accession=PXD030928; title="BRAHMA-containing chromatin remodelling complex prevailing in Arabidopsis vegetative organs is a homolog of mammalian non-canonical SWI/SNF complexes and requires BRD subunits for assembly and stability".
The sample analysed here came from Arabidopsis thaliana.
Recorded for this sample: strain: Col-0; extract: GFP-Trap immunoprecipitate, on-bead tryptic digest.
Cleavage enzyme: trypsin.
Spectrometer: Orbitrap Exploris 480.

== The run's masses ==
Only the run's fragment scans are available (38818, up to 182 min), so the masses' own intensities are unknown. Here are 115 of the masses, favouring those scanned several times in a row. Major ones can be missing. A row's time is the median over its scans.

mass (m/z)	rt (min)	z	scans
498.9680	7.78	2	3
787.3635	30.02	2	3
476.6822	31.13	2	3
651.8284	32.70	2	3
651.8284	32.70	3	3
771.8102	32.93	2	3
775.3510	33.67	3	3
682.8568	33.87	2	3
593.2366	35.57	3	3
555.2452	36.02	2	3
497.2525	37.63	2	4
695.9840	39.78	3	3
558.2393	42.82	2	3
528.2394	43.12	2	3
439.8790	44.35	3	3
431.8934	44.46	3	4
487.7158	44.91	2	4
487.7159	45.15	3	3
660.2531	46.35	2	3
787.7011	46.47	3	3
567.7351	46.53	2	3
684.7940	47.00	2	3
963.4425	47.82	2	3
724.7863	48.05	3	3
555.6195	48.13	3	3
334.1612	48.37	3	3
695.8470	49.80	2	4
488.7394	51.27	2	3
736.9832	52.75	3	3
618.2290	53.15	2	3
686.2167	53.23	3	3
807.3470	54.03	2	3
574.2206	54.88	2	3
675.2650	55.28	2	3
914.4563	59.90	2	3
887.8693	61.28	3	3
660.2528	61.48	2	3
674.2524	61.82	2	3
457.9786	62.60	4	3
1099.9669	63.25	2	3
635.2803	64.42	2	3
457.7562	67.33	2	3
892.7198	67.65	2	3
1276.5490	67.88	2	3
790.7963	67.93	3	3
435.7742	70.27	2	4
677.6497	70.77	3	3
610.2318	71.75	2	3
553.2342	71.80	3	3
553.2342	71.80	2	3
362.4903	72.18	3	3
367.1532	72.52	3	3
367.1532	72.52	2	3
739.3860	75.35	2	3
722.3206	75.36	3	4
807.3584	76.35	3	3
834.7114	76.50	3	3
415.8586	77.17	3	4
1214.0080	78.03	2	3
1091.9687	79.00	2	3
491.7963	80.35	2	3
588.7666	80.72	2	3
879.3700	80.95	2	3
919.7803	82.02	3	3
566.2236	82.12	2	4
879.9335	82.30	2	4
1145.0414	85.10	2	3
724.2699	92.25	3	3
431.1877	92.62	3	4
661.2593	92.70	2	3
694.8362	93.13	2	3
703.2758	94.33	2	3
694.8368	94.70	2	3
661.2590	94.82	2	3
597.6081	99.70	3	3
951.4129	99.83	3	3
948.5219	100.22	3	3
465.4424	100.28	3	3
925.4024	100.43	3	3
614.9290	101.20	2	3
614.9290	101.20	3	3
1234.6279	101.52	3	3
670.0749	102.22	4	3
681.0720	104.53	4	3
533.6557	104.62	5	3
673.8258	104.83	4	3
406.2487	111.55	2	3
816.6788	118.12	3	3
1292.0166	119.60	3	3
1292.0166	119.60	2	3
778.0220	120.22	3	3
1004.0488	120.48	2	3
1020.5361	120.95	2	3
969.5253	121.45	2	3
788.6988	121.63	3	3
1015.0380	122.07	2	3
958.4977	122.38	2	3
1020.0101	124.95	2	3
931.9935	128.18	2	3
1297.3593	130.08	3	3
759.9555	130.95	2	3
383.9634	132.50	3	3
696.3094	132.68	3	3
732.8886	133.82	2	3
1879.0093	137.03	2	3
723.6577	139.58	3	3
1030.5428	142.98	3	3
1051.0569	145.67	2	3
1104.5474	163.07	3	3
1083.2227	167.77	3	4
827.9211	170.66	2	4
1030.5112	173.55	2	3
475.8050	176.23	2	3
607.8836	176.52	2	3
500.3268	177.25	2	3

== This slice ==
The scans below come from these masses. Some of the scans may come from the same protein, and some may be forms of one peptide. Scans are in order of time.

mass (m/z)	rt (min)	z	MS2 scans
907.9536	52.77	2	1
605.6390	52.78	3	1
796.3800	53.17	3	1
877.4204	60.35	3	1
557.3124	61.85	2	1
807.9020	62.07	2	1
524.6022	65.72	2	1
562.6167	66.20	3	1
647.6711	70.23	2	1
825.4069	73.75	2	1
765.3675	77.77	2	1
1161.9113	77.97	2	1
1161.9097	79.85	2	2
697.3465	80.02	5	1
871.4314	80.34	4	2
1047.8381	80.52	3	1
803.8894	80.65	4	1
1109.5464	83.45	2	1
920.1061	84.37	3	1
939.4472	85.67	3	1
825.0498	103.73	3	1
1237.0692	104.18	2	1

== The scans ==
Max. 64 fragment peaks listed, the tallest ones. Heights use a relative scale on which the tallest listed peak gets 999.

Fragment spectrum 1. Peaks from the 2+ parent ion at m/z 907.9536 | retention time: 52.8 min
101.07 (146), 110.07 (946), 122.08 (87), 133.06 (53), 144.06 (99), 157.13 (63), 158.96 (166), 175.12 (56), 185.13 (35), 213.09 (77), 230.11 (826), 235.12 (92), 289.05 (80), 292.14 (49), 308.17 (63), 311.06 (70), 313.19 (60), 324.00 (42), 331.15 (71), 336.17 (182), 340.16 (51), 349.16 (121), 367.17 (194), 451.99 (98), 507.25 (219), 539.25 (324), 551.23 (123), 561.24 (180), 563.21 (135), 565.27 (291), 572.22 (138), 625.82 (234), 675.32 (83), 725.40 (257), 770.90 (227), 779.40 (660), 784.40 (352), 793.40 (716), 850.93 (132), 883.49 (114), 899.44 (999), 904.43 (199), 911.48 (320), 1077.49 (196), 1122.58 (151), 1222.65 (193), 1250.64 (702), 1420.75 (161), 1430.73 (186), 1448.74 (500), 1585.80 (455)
Likeliest peptide: LAQQQRWPNQPTHPN
Assignment confidence: 99%
From: ATP-dependent helicase BRM (BRM, Q6EVK6)
Fragment ions:
101.07: immonium Q
110.07: immonium H
133.06: y1
157.13: a2
185.13: b2
213.09: y2-NH3
230.11: y2
235.12: internal HP
313.19: b3
336.17: internal PTH
340.16: internal PNQ
349.16: y3-H2O
367.17: y3
565.27: y5
625.82: b10(2+)
675.32: y6-H2O
725.40: b6
784.40: b13-H2O(2+)
793.40: b13(2+)
883.49: a7
899.44: prec-NH3(2+)
904.43: y8
911.48: b7
1122.58: b9
1222.65: a10
1250.64: b10
1420.75: a12
1430.73: b12-H2O
1448.74: b12
1585.80: b13

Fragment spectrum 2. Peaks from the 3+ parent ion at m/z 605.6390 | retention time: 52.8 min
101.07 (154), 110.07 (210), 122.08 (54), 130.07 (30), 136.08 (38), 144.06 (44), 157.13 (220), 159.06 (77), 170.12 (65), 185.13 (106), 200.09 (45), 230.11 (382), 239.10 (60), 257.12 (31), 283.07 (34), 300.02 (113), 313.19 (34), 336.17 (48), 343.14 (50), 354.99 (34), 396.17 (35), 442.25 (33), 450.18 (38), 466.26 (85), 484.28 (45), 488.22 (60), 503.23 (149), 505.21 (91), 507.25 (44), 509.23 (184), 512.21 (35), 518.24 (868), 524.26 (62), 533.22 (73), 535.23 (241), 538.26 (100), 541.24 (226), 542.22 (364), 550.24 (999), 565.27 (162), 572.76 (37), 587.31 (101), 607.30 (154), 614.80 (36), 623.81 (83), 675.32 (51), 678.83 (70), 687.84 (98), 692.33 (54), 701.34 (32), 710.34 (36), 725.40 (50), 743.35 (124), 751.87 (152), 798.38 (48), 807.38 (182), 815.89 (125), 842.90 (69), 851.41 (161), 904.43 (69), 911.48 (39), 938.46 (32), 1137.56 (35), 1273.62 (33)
The same neutral mass as scan 1, at another charge and at about the same time. The peaks in common include that scan's b2, b3, b6, b7, y2, y5 and y8.
Likeliest peptide: LAQQQRWPNQPTHPN
Assignment confidence: 99%
From: ATP-dependent helicase BRM (BRM, Q6EVK6)
Fragment ions:
101.07: immonium Q
110.07: immonium H
157.13: a2
185.13: b2
230.11: y2
313.19: b3
336.17: internal PTH
538.26: internal PNQPT
565.27: y5
614.80: y10-H2O(2+)
623.81: y10(2+)
675.32: y6-H2O
678.83: y11-H2O(2+)
687.84: y11(2+)
725.40: b6
743.35: y12-NH3(2+)
751.87: y12(2+)
807.38: y7
815.89: y13(2+)
842.90: y14-NH3(2+)
851.41: y14(2+)
904.43: y8
911.48: b7

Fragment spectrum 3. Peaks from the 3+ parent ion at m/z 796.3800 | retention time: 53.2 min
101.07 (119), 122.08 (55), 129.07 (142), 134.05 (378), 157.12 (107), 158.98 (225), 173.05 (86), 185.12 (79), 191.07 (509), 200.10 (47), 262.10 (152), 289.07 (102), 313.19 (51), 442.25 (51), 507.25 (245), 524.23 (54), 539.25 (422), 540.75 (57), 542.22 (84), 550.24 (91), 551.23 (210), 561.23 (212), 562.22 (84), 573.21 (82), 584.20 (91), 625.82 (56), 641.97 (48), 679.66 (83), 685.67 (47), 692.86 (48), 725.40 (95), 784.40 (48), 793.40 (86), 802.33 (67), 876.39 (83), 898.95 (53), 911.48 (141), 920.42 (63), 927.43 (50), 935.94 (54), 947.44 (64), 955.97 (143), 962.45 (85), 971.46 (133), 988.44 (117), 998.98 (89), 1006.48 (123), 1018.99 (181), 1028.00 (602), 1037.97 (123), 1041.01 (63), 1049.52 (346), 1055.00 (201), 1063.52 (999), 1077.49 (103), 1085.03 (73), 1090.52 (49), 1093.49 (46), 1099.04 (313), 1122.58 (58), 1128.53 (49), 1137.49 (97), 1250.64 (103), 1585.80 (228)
Compared with scan 2, the neutral mass is about 572.22 Da heavier. Recurring here: scan 2's b3, b6 and b7. Moved by the same mass, divided by the ion's charge: scan 2's y2 to 802.33 (y9 here), y5 to 1137.49 (y12 here), y12(2+) to 1037.97 (y19(2+) here).
Likeliest peptide: LAQQQRWPNQPTHPNNSGAAGD
Assignment confidence: 99%
From: ATP-dependent helicase BRM (BRM, Q6EVK6)
Fragment ions:
101.07: immonium Q
134.05: y1
173.05: y2-H2O
191.07: y2
200.10: internal AQ
262.10: y3
313.19: b3
625.82: b10(2+)
725.40: b6
784.40: b13-H2O(2+)
793.40: b13(2+)
802.33: y9
898.95: b15(2+)
911.48: b7
955.97: b16(2+)
1018.99: b18-H2O(2+)
1028.00: b18(2+)
1037.97: y19(2+)
1055.00: b19-NH3(2+)
1063.52: b19(2+)
1090.52: b20-NH3(2+)
1093.49: y20-NH3(2+)
1099.04: b20(2+)
1122.58: b9
1137.49: y12
1250.64: b10
1585.80: b13

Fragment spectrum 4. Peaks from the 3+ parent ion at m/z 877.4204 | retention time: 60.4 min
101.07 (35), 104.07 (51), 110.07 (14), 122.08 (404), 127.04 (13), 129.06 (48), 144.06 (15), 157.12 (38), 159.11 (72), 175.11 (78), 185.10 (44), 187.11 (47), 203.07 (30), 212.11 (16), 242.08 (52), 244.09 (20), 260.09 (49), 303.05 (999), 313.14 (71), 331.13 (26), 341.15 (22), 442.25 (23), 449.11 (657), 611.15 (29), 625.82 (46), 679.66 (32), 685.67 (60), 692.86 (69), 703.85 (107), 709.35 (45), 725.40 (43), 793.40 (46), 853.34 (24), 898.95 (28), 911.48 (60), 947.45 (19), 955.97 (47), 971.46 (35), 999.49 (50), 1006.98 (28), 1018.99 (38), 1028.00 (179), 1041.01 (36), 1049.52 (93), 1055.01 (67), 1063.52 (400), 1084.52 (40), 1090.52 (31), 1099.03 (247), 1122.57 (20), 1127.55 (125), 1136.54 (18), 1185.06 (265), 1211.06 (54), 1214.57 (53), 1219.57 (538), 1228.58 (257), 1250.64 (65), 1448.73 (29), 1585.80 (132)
Compared with scan 3, this peptide measures about 243.12 Da heavier. Shared peaks include that scan's b10(2+), b13, b13(2+), b15(2+), b16(2+), b18(2+), b19(2+) and b20(2+).
Likeliest peptide: LAQQQRWPNQPTHPNNSGAAGDSVG
Assignment confidence: 99%
From: ATP-dependent helicase BRM (BRM, Q6EVK6)
Fragment ions:
101.07: immonium Q
110.07: immonium H
175.11: y2
187.11: internal SV
203.07: internal DS
242.08: internal GDS-H2O
244.09: internal AGD
260.09: internal GDS
331.13: internal AGDS
625.82: b10(2+)
725.40: b6
793.40: b13(2+)
898.95: b15(2+)
911.48: b7
955.97: b16(2+)
999.49: b17(2+)
1018.99: b18-H2O(2+)
1028.00: b18(2+)
1055.01: b19-NH3(2+)
1063.52: b19(2+)
1090.52: b20-NH3(2+)
1099.03: b20(2+)
1122.57: b9
1127.55: b21(2+)
1185.06: b22(2+)
1219.57: b23-H2O(2+)
1228.58: b23(2+)
1250.64: b10
1448.73: b12
1585.80: b13

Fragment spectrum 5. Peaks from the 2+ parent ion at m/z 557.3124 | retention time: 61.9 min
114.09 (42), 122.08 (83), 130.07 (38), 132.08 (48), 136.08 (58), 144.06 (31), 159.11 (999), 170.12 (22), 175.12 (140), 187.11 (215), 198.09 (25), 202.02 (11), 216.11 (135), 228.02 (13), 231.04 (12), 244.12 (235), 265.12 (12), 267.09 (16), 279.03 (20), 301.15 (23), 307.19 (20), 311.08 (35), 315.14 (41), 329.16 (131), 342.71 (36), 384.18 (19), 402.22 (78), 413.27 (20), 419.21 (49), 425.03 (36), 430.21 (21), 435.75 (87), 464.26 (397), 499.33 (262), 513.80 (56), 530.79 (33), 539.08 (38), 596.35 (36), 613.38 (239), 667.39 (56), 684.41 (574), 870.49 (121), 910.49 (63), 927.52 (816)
Likeliest peptide: SVGWANPVKR
Assignment confidence: 99%
From: ATP-dependent helicase BRM (BRM, Q6EVK6)
Fragment ions:
175.12: y1
187.11: b2
307.19: y5(2+)
342.71: y6(2+)
430.21: b4
435.75: y7(2+)
464.26: y8(2+)
499.33: y4
513.80: y9(2+)
596.35: y5-NH3
613.38: y5
667.39: y6-NH3
684.41: y6
870.49: y7
910.49: y8-NH3
927.52: y8

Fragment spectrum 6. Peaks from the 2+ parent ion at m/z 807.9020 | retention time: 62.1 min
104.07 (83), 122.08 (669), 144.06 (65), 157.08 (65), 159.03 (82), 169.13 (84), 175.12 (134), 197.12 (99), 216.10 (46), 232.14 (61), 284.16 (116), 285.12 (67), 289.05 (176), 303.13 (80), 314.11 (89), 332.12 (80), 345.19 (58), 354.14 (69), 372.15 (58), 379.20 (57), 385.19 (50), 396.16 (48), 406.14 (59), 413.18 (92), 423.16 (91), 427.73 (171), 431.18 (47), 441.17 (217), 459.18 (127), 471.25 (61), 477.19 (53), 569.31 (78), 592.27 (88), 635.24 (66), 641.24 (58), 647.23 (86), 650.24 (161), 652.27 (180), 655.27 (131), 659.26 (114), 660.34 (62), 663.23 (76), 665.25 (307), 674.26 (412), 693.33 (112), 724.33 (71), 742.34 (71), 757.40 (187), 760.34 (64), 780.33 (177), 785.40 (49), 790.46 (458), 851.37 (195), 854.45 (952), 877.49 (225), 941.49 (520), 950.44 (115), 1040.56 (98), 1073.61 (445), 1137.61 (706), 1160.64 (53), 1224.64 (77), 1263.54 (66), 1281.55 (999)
Likeliest peptide: TGGSSSPVSPPPAM[Oxidation]IGR selected as M+1
Assignment confidence: 98%
From: ATP-dependent helicase BRM (BRM, Q6EVK6)
Fragment ions:
175.12: y1
216.10: b3
232.14: y2
285.12: b4-H2O
303.13: b4
372.15: b5-H2O
379.20: internal SPPP
427.73: y8(2+)
459.18: b6-H2O
471.25: y9(2+)
477.19: b6
569.31: y11(2+)
660.34: y6
742.34: b9-H2O
757.40: y7
760.34: b9
790.46: y8-CH4SO
854.45: y8
877.49: y9-CH4SO
941.49: y9
1040.56: y10
1073.61: y11-CH4SO
1137.61: y11
1160.64: y12-CH4SO
1224.64: y12

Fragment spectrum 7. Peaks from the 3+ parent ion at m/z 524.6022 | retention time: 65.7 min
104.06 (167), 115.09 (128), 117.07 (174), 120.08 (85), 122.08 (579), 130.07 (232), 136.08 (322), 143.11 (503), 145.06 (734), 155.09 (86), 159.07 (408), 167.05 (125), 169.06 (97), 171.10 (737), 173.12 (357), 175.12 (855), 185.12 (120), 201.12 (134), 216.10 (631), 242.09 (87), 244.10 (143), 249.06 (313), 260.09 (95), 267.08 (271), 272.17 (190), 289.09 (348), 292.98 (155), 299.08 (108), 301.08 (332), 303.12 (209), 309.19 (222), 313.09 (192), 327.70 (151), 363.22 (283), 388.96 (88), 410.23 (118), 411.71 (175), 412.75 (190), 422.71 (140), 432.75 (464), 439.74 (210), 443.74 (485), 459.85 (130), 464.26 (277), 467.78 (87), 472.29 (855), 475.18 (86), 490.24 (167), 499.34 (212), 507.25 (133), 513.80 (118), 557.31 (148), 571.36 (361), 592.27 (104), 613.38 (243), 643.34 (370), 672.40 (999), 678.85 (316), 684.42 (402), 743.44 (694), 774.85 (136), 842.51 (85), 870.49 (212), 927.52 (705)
Against scan 5, this peptide measures about 458.17 Da heavier. Shared peaks include scan 5's y1, y4, y5, y6, y7, y8, y8(2+) and y9(2+).
Likeliest peptide: SGAAGDSVGWANPVKR
Assignment confidence: 99%
From: ATP-dependent helicase BRM (BRM, Q6EVK6)
Fragment ions:
117.07: a2
145.06: b2
175.12: y1
260.09: internal GDS
464.26: y8(2+)
499.34: y4
513.80: y9(2+)
557.31: y10(2+)
613.38: y5
643.34: y12(2+)
678.85: y13(2+)
684.42: y6
870.49: y7
927.52: y8

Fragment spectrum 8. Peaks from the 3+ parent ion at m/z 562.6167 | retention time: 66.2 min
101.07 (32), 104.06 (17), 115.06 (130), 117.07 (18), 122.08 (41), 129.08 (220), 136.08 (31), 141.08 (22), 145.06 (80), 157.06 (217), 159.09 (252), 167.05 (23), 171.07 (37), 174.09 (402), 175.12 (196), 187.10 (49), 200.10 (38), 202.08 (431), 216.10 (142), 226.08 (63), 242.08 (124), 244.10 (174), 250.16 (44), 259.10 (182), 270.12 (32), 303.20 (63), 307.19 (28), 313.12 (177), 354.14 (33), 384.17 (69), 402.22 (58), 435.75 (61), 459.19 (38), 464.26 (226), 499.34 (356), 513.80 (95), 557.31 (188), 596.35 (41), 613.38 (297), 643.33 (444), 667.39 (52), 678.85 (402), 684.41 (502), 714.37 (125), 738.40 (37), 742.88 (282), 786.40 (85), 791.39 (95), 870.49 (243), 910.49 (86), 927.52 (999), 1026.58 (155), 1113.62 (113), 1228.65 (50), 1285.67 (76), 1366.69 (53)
Compared with scan 7, this peptide measures about 114.04 Da heavier. The peaks in common include scan 7's y6, y7, y8, y8(2+), y9(2+), y10(2+), y12(2+) and y13(2+). Shifted by that mass: scan 7's b2 to 259.10 (b3 here).
Likeliest peptide: NSGAAGDSVGWANPVKR
Assignment confidence: 99%
From: ATP-dependent helicase BRM (BRM, Q6EVK6)
Fragment ions:
117.07: internal SG-CO
145.06: internal SG
159.09: immonium W
174.09: a2
175.12: y1
202.08: b2
259.10: b3
307.19: y5(2+)
435.75: y7(2+)
464.26: y8(2+)
499.34: y4
513.80: y9(2+)
557.31: y10(2+)
596.35: y5-NH3
613.38: y5
643.33: y12(2+)
667.39: y6-NH3
678.85: y13(2+)
684.41: y6
714.37: y14(2+)
742.88: y15(2+)
786.40: y16(2+)
870.49: y7
910.49: y8-NH3
927.52: y8
1026.58: y9
1113.62: y10
1228.65: y11
1285.67: y12

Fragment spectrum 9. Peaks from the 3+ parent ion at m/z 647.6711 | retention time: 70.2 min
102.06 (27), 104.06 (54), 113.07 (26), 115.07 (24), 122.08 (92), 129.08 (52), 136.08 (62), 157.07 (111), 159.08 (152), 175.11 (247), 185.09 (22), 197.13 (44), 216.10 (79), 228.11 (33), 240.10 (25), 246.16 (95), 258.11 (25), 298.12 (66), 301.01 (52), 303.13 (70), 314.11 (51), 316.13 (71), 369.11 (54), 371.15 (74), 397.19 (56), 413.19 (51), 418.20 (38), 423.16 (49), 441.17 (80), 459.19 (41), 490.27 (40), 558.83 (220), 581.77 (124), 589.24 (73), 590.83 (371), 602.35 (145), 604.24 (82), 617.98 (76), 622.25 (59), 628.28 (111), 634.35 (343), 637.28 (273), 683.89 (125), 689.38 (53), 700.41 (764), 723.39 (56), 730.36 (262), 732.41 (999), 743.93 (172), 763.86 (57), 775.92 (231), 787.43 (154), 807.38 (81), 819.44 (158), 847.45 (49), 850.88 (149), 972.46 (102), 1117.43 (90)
Likeliest peptide: TGGSSSPVSPPPAM[Oxidation]IGRGLR selected as M+1
Assignment confidence: 85%
Not ruled out: another sequence or form, 15%
From: ATP-dependent helicase BRM (BRM, Q6EVK6)
Fragment ions:
159.08: b2
216.10: b3
303.13: b4
459.19: b6-H2O
558.83: y11-CH4SO(2+)
590.83: y11(2+)
602.35: y12-CH4SO(2+)
634.35: y12(2+)
683.89: y13(2+)
700.41: y14-CH4SO(2+)
732.41: y14(2+)
743.93: y15-CH4SO(2+)
775.92: y15(2+)
819.44: y16(2+)

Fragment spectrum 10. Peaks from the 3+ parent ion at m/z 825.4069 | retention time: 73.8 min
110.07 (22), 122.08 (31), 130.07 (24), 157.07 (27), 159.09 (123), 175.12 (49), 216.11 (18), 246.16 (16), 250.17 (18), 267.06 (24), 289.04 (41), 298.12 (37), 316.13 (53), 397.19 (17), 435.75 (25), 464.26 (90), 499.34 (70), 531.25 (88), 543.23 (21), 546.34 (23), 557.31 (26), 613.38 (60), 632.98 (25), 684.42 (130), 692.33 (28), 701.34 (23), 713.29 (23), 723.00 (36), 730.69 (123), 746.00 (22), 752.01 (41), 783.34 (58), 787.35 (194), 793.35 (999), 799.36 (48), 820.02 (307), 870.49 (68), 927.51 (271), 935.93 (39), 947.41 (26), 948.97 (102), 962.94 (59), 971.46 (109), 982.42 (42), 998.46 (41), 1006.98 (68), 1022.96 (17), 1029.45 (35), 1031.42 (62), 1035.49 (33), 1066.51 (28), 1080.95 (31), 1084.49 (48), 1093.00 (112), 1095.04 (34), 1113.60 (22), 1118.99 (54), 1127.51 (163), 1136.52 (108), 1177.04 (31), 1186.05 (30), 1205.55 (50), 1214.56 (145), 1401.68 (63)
Compared with scan 8, this peptide measures about 788.37 Da heavier. The peaks in common include that scan's y4, y5, y6, y7, y7(2+), y8, y8(2+) and y10(2+).
Likeliest peptide: NQPTHPNNSGAAGDSVGWANPVKR
Assignment confidence: 90%
From: ATP-dependent helicase BRM (BRM, Q6EVK6)
Fragment ions:
110.07: immonium H
175.12: y1
250.17: y4(2+)
435.75: y7(2+)
464.26: y8(2+)
499.34: y4
557.31: y10(2+)
613.38: y5
684.42: y6
870.49: y7
927.51: y8
948.97: y19(2+)
1029.45: b10-H2O

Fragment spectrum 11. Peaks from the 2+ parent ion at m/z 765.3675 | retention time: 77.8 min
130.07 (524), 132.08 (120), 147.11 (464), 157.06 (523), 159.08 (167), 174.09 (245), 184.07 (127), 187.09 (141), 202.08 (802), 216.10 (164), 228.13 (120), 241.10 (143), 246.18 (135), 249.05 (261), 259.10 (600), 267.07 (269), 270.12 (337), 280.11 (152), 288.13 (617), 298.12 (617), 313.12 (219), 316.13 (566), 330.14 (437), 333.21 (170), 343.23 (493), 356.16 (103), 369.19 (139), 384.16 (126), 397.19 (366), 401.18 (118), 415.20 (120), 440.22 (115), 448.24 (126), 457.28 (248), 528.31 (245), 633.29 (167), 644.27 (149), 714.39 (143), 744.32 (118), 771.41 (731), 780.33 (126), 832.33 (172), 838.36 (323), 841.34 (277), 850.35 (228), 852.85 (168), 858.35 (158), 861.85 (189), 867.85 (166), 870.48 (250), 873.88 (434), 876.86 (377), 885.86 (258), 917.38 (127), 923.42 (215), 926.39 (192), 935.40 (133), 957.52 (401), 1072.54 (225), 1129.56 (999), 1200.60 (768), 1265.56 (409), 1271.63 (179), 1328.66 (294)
Against scan 8, the neutral mass is about 156.11 Da lighter. Recurring here: scan 8's b2 and b3. Shifted by that mass: that scan's y4 to 343.23 (y3 here), y5 to 457.28 (y4 here), y6 to 528.31 (y5 here), y7 to 714.39 (y6 here), y8 to 771.41 (y7 here).
Likeliest peptide: NSGAAGDSVGWANPVK
Assignment confidence: 99%
From: ATP-dependent helicase BRM (BRM, Q6EVK6)
Fragment ions:
147.11: y1
174.09: a2
184.07: b2-H2O
202.08: b2
216.10: internal SGA
241.10: b3-H2O
246.18: y2
259.10: b3
313.12: b4-NH3
330.14: b4
343.23: y3
384.16: b5-NH3
401.18: b5
457.28: y4
528.31: y5
714.39: y6
771.41: y7
870.48: y8
957.52: y9
1072.54: y10
1129.56: y11
1200.60: y12
1271.63: y13
1328.66: y14

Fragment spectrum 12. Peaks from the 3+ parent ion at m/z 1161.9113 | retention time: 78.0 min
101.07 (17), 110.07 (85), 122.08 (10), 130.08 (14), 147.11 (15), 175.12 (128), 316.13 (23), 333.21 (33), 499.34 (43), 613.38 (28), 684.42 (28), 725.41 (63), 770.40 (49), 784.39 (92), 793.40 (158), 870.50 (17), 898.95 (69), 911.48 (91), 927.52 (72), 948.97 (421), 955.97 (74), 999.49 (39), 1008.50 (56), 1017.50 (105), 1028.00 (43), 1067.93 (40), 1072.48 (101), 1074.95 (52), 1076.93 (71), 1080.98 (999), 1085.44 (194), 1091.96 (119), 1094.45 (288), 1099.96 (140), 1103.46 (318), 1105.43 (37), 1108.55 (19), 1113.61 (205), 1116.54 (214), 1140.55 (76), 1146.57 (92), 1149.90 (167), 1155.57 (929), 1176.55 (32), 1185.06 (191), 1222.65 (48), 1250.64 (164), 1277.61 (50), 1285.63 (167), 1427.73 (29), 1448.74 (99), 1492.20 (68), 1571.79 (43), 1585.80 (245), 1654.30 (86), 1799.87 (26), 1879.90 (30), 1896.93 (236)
Likeliest peptide: LAQQQRWPNQPTHPNNSGAAGDSVGWANPVKR selected as M+2
Assignment confidence: 99%
From: ATP-dependent helicase BRM (BRM, Q6EVK6)
Fragment ions:
101.07: immonium Q
110.07: immonium H
175.12: y1
499.34: y4
613.38: y5
684.42: y6
725.41: b6
784.39: b13-H2O(2+)
793.40: b13(2+)
870.50: y7
898.95: b15(2+)
911.48: b7
927.52: y8
948.97: y19(2+)
955.97: b16(2+)
999.49: b17(2+)
1008.50: y20-H2O(2+)
1017.50: y20(2+)
1028.00: b18(2+)
1113.61: y10
1116.54: y22(2+)
1155.57: prec-NH3(3+)
1176.55: b22-NH3(2+)
1185.06: b22(2+)
1222.65: a10
1250.64: b10
1277.61: y25-NH3(2+)
1427.73: y14
1448.74: b12
1492.20: b28(2+)
1571.79: y16
1585.80: b13
1654.30: b31(2+)
1799.87: y18
1879.90: y19-NH3
1896.93: y19

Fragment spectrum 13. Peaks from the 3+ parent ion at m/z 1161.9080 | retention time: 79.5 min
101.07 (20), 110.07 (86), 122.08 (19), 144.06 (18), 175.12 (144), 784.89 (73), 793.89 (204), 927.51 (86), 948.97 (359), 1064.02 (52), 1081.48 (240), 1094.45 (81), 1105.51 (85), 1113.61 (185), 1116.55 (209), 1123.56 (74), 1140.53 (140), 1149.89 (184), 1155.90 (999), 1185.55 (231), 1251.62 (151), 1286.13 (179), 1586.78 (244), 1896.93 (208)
Likeliest peptide: LAQQQRWPN[Deamidated]QPTHPNNSGAAGDSVGWANPVKR selected as M+1
Assignment confidence: 20%
Not ruled out: LAQQ[Deamidated]QRWPNQPTHPNNSGAAGDSVGWANPVKR selected as M+1, 15%; LAQQQ[Deamidated]RWPNQPTHPNNSGAAGDSVGWANPVKR selected as M+1, 15%; LAQ[Deamidated]QQRWPNQPTHPNNSGAAGDSVGWANPVKR selected as M+1, 10%; another sequence or form, 40%
From: ATP-dependent helicase BRM (BRM, Q6EVK6), if the peptide is right
Fragment ions (best match):
101.07: immonium Q
110.07: immonium H
175.12: y1
784.89: b13-H2O(2+)
793.89: b13(2+)
927.51: y8
948.97: y19(2+)
1064.02: b19(2+)
1113.61: y10
1116.55: y22(2+)
1123.56: b9
1155.90: prec-NH3(3+)
1185.55: b22(2+)
1251.62: b10
1586.78: b13
1896.93: y19

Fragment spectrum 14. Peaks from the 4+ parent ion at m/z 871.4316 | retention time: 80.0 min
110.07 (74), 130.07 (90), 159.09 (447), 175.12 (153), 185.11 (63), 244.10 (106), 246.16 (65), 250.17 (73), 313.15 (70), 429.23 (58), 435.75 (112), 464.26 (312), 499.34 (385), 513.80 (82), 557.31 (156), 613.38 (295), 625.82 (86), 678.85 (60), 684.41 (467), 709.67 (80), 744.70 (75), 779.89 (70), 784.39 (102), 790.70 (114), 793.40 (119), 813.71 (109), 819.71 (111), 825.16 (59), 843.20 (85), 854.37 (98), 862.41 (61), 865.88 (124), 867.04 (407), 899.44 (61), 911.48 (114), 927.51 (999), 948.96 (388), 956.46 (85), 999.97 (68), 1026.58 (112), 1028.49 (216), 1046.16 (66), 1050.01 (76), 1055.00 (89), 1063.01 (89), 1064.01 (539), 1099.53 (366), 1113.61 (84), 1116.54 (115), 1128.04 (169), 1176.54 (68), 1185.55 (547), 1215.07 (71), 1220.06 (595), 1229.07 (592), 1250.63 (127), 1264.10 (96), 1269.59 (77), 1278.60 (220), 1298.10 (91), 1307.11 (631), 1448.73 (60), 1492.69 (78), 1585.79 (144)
Relative to scan 4, the neutral mass is about 852.46 Da heavier. The peaks in common include scan 4's b7, b10, b10(2+), b12, b13 and b13(2+).
Likeliest peptide: LAQQQRWPNQPTHPN[Deamidated]NSGAAGDSVGWANPVKR
Assignment confidence: 70%
Not ruled out: LAQQQRWPNQPTHPNN[Deamidated]SGAAGDSVGWANPVKR, 15%
The peaks do not settle the modification site.
From: ATP-dependent helicase BRM (BRM, Q6EVK6)
Fragment ions (best match):
110.07: immonium H
159.09: immonium W
175.12: y1
250.17: y4(2+)
429.23: y12(3+)
435.75: y7(2+)
464.26: y8(2+)
499.34: y4
513.80: y9(2+)
557.31: y10(2+)
613.38: y5
625.82: b10(2+)
678.85: y13(2+)
684.41: y6
709.67: b19(3+)
784.39: b13-H2O(2+)
790.70: b22(3+)
793.40: b13(2+)
819.71: b23(3+)
899.44: b15(2+)
911.48: b7
927.51: y8
956.46: b16(2+)
999.97: b17(2+)
1026.58: y9
1028.49: b18(2+)
1055.00: b19-H2O(2+)
1064.01: b19(2+)
1099.53: b20(2+)
1113.61: y10
1128.04: b21(2+)
1176.54: b22-H2O(2+)
1185.55: b22(2+)
1220.06: b23-H2O(2+)
1229.07: b23(2+)
1250.63: b10
1269.59: b24-H2O(2+)
1278.60: b24(2+)
1298.10: b25-H2O(2+)
1307.11: b25(2+)
1448.73: b12
1492.69: b28(2+)
1585.79: b13

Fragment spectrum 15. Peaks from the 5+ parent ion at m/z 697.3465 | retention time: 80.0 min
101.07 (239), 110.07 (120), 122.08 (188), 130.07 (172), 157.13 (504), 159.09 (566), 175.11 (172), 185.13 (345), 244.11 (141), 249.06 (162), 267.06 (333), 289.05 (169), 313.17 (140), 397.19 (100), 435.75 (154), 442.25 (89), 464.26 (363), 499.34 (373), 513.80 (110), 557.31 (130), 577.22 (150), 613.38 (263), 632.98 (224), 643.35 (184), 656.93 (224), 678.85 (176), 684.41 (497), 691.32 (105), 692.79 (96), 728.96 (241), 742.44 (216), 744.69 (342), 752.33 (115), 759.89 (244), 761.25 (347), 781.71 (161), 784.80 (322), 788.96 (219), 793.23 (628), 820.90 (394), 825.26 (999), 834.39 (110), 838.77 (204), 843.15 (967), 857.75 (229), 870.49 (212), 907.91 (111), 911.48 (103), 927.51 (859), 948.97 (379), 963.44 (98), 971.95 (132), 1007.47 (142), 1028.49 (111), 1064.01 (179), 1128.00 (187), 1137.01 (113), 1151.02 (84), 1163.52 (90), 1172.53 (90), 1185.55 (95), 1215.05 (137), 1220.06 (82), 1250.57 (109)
Likeliest peptide: LAQQQRWPNQ[Deamidated]PTHPNNSGAAGDSVGWANPVKR
Assignment confidence: 40%
Not ruled out: LAQQQRWPN[Deamidated]QPTHPNNSGAAGDSVGWANPVKR, 35%; another sequence or form, 25%
The peaks do not settle the modification site.
From: ATP-dependent helicase BRM (BRM, Q6EVK6), if the peptide is right
Fragment ions (best match):
101.07: immonium Q
110.07: immonium H
159.09: immonium W
435.75: y7(2+)
464.26: y8(2+)
499.34: y4
513.80: y9(2+)
557.31: y10(2+)
613.38: y5
632.98: y19(3+)
678.85: y13(2+)
684.41: y6
870.49: y7
911.48: b7
927.51: y8
948.97: y19(2+)
1028.49: b18(2+)
1064.01: b19(2+)
1185.55: b22(2+)
1220.06: b23-H2O(2+)

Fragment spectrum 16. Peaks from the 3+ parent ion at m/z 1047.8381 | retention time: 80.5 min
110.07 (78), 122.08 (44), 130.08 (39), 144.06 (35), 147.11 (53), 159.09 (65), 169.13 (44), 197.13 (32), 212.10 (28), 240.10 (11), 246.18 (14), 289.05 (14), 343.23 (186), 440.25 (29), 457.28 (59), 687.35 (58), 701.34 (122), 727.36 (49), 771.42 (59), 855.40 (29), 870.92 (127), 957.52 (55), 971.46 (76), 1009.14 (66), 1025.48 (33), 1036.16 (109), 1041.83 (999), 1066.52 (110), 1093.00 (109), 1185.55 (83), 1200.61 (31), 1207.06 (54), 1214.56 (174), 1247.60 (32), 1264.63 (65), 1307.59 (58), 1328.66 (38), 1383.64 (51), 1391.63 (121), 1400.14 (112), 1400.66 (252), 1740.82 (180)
Relative to scan 11, this peptide measures about 1611.77 Da heavier. The peaks in common include scan 11's y1, y2, y3, y4, y7, y9, y12 and y14.
Likeliest peptide: QQQRWPNQPTHPNNSGAAGDSVGWANPVK
Assignment confidence: 99%
From: ATP-dependent helicase BRM (BRM, Q6EVK6)
Fragment ions:
147.11: y1
159.09: immonium W
169.13: internal PV-CO
197.13: internal PV
212.10: internal PN
240.10: b2-NH3
246.18: y2
343.23: y3
440.25: y4-NH3
457.28: y4
701.34: b11(2+)
727.36: b5
771.42: y7
855.40: b14-NH3(2+)
870.92: y18(2+)
957.52: y9
971.46: b17(2+)
1041.83: prec-H2O(3+)
1066.52: b8
1093.00: b20(2+)
1200.61: y12
1214.56: b23(2+)
1247.60: b10-NH3
1264.63: b10
1307.59: b24(2+)
1328.66: y14
1391.63: b26-NH3(2+)
1400.14: b26(2+)
1740.82: y18

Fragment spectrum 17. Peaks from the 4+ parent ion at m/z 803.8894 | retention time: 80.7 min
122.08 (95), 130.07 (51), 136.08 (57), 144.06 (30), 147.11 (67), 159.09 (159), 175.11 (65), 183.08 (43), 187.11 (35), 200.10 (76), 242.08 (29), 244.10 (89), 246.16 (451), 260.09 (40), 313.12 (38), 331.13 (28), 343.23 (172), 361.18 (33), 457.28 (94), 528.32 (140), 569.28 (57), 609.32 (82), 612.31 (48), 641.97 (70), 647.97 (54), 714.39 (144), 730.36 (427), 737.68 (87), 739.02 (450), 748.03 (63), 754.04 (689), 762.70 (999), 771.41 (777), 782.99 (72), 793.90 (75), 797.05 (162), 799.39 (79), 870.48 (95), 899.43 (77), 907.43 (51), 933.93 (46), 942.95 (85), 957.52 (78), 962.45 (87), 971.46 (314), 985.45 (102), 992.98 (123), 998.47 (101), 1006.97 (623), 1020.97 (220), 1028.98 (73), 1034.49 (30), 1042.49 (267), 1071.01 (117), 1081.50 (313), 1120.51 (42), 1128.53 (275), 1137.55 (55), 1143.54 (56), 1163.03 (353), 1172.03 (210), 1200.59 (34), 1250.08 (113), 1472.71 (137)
Relative to scan 16, this peptide measures about 71.04 Da heavier. Recurring here: that scan's y3, y4, y7, y9 and y12. Moved by the same mass, divided by the ion's charge: scan 16's b8 to 1137.55 (b9 here), b17(2+) to 1006.97 (b18(2+) here), b23(2+) to 1250.08 (b24(2+) here).
Likeliest peptide: AQQQRWPNQPTHPNNSGAAGDSVGWANPVK
Assignment confidence: 99%
From: ATP-dependent helicase BRM (BRM, Q6EVK6)
Fragment ions:
159.09: immonium W
183.08: b2-NH3
200.10: b2
242.08: internal GDS-H2O
260.09: internal GDS
343.23: y3
457.28: y4
528.32: y5
569.28: b9(2+)
647.97: b17(3+)
714.39: y6
771.41: y7
870.48: y8
899.43: b15(2+)
933.93: b16-H2O(2+)
942.95: b16(2+)
957.52: y9
971.46: b17(2+)
998.47: b18-NH3(2+)
1006.97: b18(2+)
1042.49: b19(2+)
1071.01: b20(2+)
1137.55: b9
1163.03: b22-H2O(2+)
1172.03: b22(2+)
1200.59: y12
1250.08: b24(2+)
1472.71: b12

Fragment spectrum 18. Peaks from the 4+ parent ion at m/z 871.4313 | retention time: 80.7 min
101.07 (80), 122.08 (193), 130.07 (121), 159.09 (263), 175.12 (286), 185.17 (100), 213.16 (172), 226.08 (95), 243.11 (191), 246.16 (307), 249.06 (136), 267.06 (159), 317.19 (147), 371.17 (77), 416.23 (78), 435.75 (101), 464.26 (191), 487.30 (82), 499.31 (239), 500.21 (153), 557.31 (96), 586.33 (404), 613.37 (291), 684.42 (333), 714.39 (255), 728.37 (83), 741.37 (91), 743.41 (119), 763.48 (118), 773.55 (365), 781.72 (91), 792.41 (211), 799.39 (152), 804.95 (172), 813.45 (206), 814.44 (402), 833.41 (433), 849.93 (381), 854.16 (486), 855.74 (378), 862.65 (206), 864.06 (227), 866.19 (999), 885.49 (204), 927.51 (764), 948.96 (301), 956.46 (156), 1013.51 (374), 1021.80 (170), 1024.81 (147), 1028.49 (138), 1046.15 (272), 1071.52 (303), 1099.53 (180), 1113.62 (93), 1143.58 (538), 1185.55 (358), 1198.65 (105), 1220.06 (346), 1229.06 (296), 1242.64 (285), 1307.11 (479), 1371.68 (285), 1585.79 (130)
Likeliest peptide: LAQQ[Deamidated]QRWPNQPTHPNNSGAAGDSVGWANPVKR
Assignment confidence: 20%
Not ruled out: LAQQQ[Deamidated]RWPNQPTHPNNSGAAGDSVGWANPVKR, 20%; LAQQQRWPNQ[Deamidated]PTHPNNSGAAGDSVGWANPVKR, 20%; LAQ[Deamidated]QQRWPNQPTHPNNSGAAGDSVGWANPVKR, 15%; another sequence or form, 25%
The peaks do not settle the modification site.
From: ATP-dependent helicase BRM (BRM, Q6EVK6), if the peptide is right
Fragment ions (best match):
101.07: immonium Q
159.09: immonium W
175.12: y1
435.75: y7(2+)
464.26: y8(2+)
557.31: y10(2+)
613.37: y5
684.42: y6
833.41: b14-H2O(2+)
927.51: y8
948.96: y19(2+)
956.46: b16(2+)
1028.49: b18(2+)
1099.53: b20(2+)
1113.62: y10
1185.55: b22(2+)
1220.06: b23-H2O(2+)
1229.06: b23(2+)
1307.11: b25(2+)
1585.79: y29(2+)

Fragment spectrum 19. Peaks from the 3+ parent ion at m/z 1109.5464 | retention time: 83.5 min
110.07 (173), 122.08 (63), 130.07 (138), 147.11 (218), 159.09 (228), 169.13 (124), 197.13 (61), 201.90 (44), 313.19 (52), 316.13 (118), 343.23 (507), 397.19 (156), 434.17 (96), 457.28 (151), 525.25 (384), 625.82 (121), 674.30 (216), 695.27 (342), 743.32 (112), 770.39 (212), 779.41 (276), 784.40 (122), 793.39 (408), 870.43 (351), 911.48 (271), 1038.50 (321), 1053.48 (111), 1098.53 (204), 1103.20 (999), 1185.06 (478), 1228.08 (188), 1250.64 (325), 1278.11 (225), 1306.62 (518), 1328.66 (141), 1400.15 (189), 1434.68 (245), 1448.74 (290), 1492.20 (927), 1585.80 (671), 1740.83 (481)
Likeliest peptide: LAQQQRWPNQPTHPNNSGAAGDSVGWANPVK selected as M+1
Assignment confidence: 90%
From: ATP-dependent helicase BRM (BRM, Q6EVK6)
Fragment ions:
110.07: immonium H
147.11: y1
159.09: immonium W
169.13: internal PV-CO
197.13: internal PV
313.19: b3
343.23: y3
457.28: y4
625.82: b10(2+)
784.40: b13-H2O(2+)
911.48: b7
1038.50: y21(2+)
1103.20: prec-H2O(3+)
1185.06: b22(2+)
1250.64: b10
1278.11: b24(2+)
1306.62: b25(2+)
1328.66: y14
1434.68: y27-NH3(2+)
1448.74: b12
1492.20: b28(2+)
1585.80: b13
1740.83: y18

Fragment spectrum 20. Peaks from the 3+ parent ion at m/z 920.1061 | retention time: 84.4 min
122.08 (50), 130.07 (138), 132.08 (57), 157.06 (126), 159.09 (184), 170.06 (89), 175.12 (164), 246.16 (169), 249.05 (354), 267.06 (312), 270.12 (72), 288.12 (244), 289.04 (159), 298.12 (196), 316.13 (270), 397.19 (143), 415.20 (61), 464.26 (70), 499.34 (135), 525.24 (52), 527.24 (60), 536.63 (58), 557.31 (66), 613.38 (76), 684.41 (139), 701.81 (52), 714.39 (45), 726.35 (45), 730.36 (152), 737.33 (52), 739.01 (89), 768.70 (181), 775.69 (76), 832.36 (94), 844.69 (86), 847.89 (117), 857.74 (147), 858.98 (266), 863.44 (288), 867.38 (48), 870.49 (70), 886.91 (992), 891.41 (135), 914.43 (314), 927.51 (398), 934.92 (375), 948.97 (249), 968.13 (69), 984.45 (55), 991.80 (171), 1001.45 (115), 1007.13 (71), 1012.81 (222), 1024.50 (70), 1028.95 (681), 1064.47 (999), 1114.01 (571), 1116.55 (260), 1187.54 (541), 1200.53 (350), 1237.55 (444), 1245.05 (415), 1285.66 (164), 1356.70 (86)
Likeliest peptide: WPN[Deamidated]QPTHPNNSGAAGDSVGWANPVKR
Assignment confidence: 45%
Not ruled out: WPNQ[Deamidated]PTHPNNSGAAGDSVGWANPVKR, 40%
The peaks do not settle the modification site.
From: ATP-dependent helicase BRM (BRM, Q6EVK6)
Fragment ions (best match):
159.09: immonium W
175.12: y1
464.26: y8(2+)
499.34: y4
557.31: y10(2+)
613.38: y5
684.41: y6
701.81: b13(2+)
737.33: b14(2+)
870.49: y7
914.43: prec-NH3(3+)
927.51: y8
948.97: y19(2+)
1028.95: b20-H2O(2+)
1064.47: b21-H2O(2+)
1116.55: y22(2+)
1285.66: y12
1356.70: y13

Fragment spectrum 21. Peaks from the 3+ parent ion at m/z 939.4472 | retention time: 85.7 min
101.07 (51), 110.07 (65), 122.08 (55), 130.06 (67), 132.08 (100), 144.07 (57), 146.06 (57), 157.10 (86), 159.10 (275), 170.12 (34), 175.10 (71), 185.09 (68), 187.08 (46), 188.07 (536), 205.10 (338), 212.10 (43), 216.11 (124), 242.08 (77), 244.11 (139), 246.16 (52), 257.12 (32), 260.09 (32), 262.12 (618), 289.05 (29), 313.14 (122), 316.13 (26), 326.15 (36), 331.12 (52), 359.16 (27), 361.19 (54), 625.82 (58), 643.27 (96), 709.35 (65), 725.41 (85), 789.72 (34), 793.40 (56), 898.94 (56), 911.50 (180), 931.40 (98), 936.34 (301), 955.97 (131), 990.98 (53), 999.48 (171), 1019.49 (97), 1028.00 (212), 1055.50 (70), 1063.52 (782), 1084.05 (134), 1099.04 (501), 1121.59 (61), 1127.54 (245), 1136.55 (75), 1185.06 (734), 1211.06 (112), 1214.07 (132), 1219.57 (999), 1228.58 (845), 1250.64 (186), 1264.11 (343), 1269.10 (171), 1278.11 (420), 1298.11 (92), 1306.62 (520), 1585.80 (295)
Compared with scan 4, the neutral mass is about 186.08 Da heavier. Recurring here: scan 4's b16(2+), b17(2+), b18(2+), b19(2+), b20(2+), b21(2+), b22(2+) and b23(2+). Shifted by that mass: scan 4's y2 to 361.19 (y3 here).
Likeliest peptide: LAQQQRWPNQPTHPNNSGAAGDSVGW
Assignment confidence: 99%
From: ATP-dependent helicase BRM (BRM, Q6EVK6)
Fragment ions:
101.07: immonium Q
110.07: immonium H
187.08: y1-H2O
205.10: y1
212.10: internal PN
242.08: internal GDS-H2O
244.11: y2-H2O
257.12: internal QQ
260.09: internal GDS
262.12: y2
326.15: internal PNN
331.12: internal AGDS
359.16: internal GDSV
361.19: y3
625.82: b10(2+)
725.41: b6
793.40: b13(2+)
898.94: b15(2+)
911.50: b7
955.97: b16(2+)
990.98: b17-NH3(2+)
999.48: b17(2+)
1019.49: b18-NH3(2+)
1028.00: b18(2+)
1063.52: b19(2+)
1099.04: b20(2+)
1127.54: b21(2+)
1185.06: b22(2+)
1219.57: b23-H2O(2+)
1228.58: b23(2+)
1250.64: b10
1269.10: b24-H2O(2+)
1278.11: b24(2+)
1298.11: b25-NH3(2+)
1306.62: b25(2+)
1585.80: b13

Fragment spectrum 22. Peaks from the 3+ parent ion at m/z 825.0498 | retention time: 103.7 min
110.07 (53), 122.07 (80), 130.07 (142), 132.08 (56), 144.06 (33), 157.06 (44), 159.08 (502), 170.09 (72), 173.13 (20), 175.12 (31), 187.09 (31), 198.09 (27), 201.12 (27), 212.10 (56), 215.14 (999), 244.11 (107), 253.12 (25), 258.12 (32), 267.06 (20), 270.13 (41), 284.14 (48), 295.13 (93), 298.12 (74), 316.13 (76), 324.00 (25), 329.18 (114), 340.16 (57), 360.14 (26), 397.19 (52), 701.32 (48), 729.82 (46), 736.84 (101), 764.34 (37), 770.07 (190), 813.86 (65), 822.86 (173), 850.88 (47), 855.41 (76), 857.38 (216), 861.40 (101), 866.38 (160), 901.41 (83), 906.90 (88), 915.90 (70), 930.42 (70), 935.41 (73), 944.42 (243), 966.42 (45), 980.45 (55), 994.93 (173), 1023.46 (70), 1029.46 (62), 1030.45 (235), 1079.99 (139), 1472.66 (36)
Likeliest peptide: WPNQPTHPNNSGAAGDSVGWANPV
Assignment confidence: 90%
From: ATP-dependent helicase BRM (BRM, Q6EVK6)
Fragment ions:
110.07: immonium H
212.10: internal PN
215.14: y2
244.11: internal GW
258.12: internal WA
284.14: b2
329.18: y3
340.16: internal PNQ
701.32: b13(2+)
736.84: b14(2+)
813.86: b16-H2O(2+)
822.86: b16(2+)
857.38: b17-H2O(2+)
861.40: b7
866.38: b17(2+)
906.90: b18-H2O(2+)
915.90: b18(2+)
935.41: b19-H2O(2+)
944.42: b19(2+)
1472.66: b14

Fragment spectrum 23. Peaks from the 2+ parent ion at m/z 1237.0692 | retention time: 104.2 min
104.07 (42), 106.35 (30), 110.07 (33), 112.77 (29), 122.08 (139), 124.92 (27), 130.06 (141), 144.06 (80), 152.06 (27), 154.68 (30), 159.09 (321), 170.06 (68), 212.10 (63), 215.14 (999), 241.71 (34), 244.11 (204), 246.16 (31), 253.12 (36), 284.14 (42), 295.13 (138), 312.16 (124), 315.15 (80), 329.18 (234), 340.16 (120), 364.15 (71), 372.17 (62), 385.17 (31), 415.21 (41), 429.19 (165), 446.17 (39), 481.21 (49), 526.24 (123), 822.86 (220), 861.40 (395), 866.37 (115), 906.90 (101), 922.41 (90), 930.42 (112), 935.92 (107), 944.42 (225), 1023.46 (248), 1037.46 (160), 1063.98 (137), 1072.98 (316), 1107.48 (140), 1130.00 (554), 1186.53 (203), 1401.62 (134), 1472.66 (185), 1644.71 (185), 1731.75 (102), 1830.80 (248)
The same neutral mass as scan 22, at another charge and at about the same time. The peaks in common include scan 22's b2, b7, b14, b16(2+), b17(2+), b19(2+), y2 and y3.
Likeliest peptide: WPNQPTHPNNSGAAGDSVGWANPV
Assignment confidence: 99%
From: ATP-dependent helicase BRM (BRM, Q6EVK6)
Fragment ions:
110.07: immonium H
159.09: immonium W
212.10: internal PN
215.14: y2
244.11: internal GW
284.14: b2
312.16: y3-NH3
315.15: internal GWA
329.18: y3
340.16: internal PNQ
372.17: internal WAN
429.19: internal GWAN
526.24: b4
822.86: b16(2+)
861.40: b7
866.37: b17(2+)
906.90: b18-H2O(2+)
935.92: b19-NH3(2+)
944.42: b19(2+)
1037.46: b20(2+)
1063.98: b21-H2O(2+)
1072.98: b21(2+)
1130.00: b22(2+)
1186.53: b10
1401.62: b13
1472.66: b14
1644.71: b16
1731.75: b17
1830.80: b18

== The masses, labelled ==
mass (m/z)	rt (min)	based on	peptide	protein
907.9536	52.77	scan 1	LAQQQRWPNQPTHPN	BRM
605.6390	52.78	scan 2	LAQQQRWPNQPTHPN	BRM
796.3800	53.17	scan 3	LAQQQRWPNQPTHPNNSGAAGD	BRM
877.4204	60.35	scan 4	LAQQQRWPNQPTHPNNSGAAGDSVG	BRM
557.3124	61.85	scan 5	SVGWANPVKR	BRM
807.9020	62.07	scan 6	TGGSSSPVSPPPAM[Oxidation]IGR selected as M+1	BRM
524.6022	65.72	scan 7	SGAAGDSVGWANPVKR	BRM
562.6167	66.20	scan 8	NSGAAGDSVGWANPVKR	BRM
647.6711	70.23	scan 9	TGGSSSPVSPPPAM[Oxidation]IGRGLR selected as M+1	BRM
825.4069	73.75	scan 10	NQPTHPNNSGAAGDSVGWANPVKR	BRM
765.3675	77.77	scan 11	NSGAAGDSVGWANPVK	BRM
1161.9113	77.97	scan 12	LAQQQRWPNQPTHPNNSGAAGDSVGWANPVKR selected as M+2	BRM
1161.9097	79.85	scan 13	LAQQQRWPN[Deamidated]QPTHPNNSGAAGDSVGWANPVKR selected as M+1 (only a guess)	BRM, if the peptide is right
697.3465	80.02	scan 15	LAQQQRWPNQ[Deamidated]PTHPNNSGAAGDSVGWANPVKR (only a guess)	BRM, if the peptide is right
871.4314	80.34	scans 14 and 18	LAQQQRWPNQPTHPN[Deamidated]NSGAAGDSVGWANPVKR (site uncertain)	BRM
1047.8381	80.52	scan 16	QQQRWPNQPTHPNNSGAAGDSVGWANPVK	BRM
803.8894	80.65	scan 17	AQQQRWPNQPTHPNNSGAAGDSVGWANPVK	BRM
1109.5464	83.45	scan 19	LAQQQRWPNQPTHPNNSGAAGDSVGWANPVK selected as M+1	BRM
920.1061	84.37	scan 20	WPN[Deamidated]QPTHPNNSGAAGDSVGWANPVKR (site uncertain)	BRM
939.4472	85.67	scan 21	LAQQQRWPNQPTHPNNSGAAGDSVGW	BRM
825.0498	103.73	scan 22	WPNQPTHPNNSGAAGDSVGWANPV	BRM
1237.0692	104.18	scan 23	WPNQPTHPNNSGAAGDSVGWANPV	BRM

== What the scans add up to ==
- Scans 1, 2, 3, 4, 5, 6, 7, 8, 9, 10, 11, 12, 14, 16, 17, 19, 20, 21, 22 and 23: 17 peptides of ATP-dependent helicase BRM (BRM, Q6EVK6). These scans cover residues 2117-2136 and 2149-2180 of its 2193 residues. Scans 13, 15 and 18 may belong here too.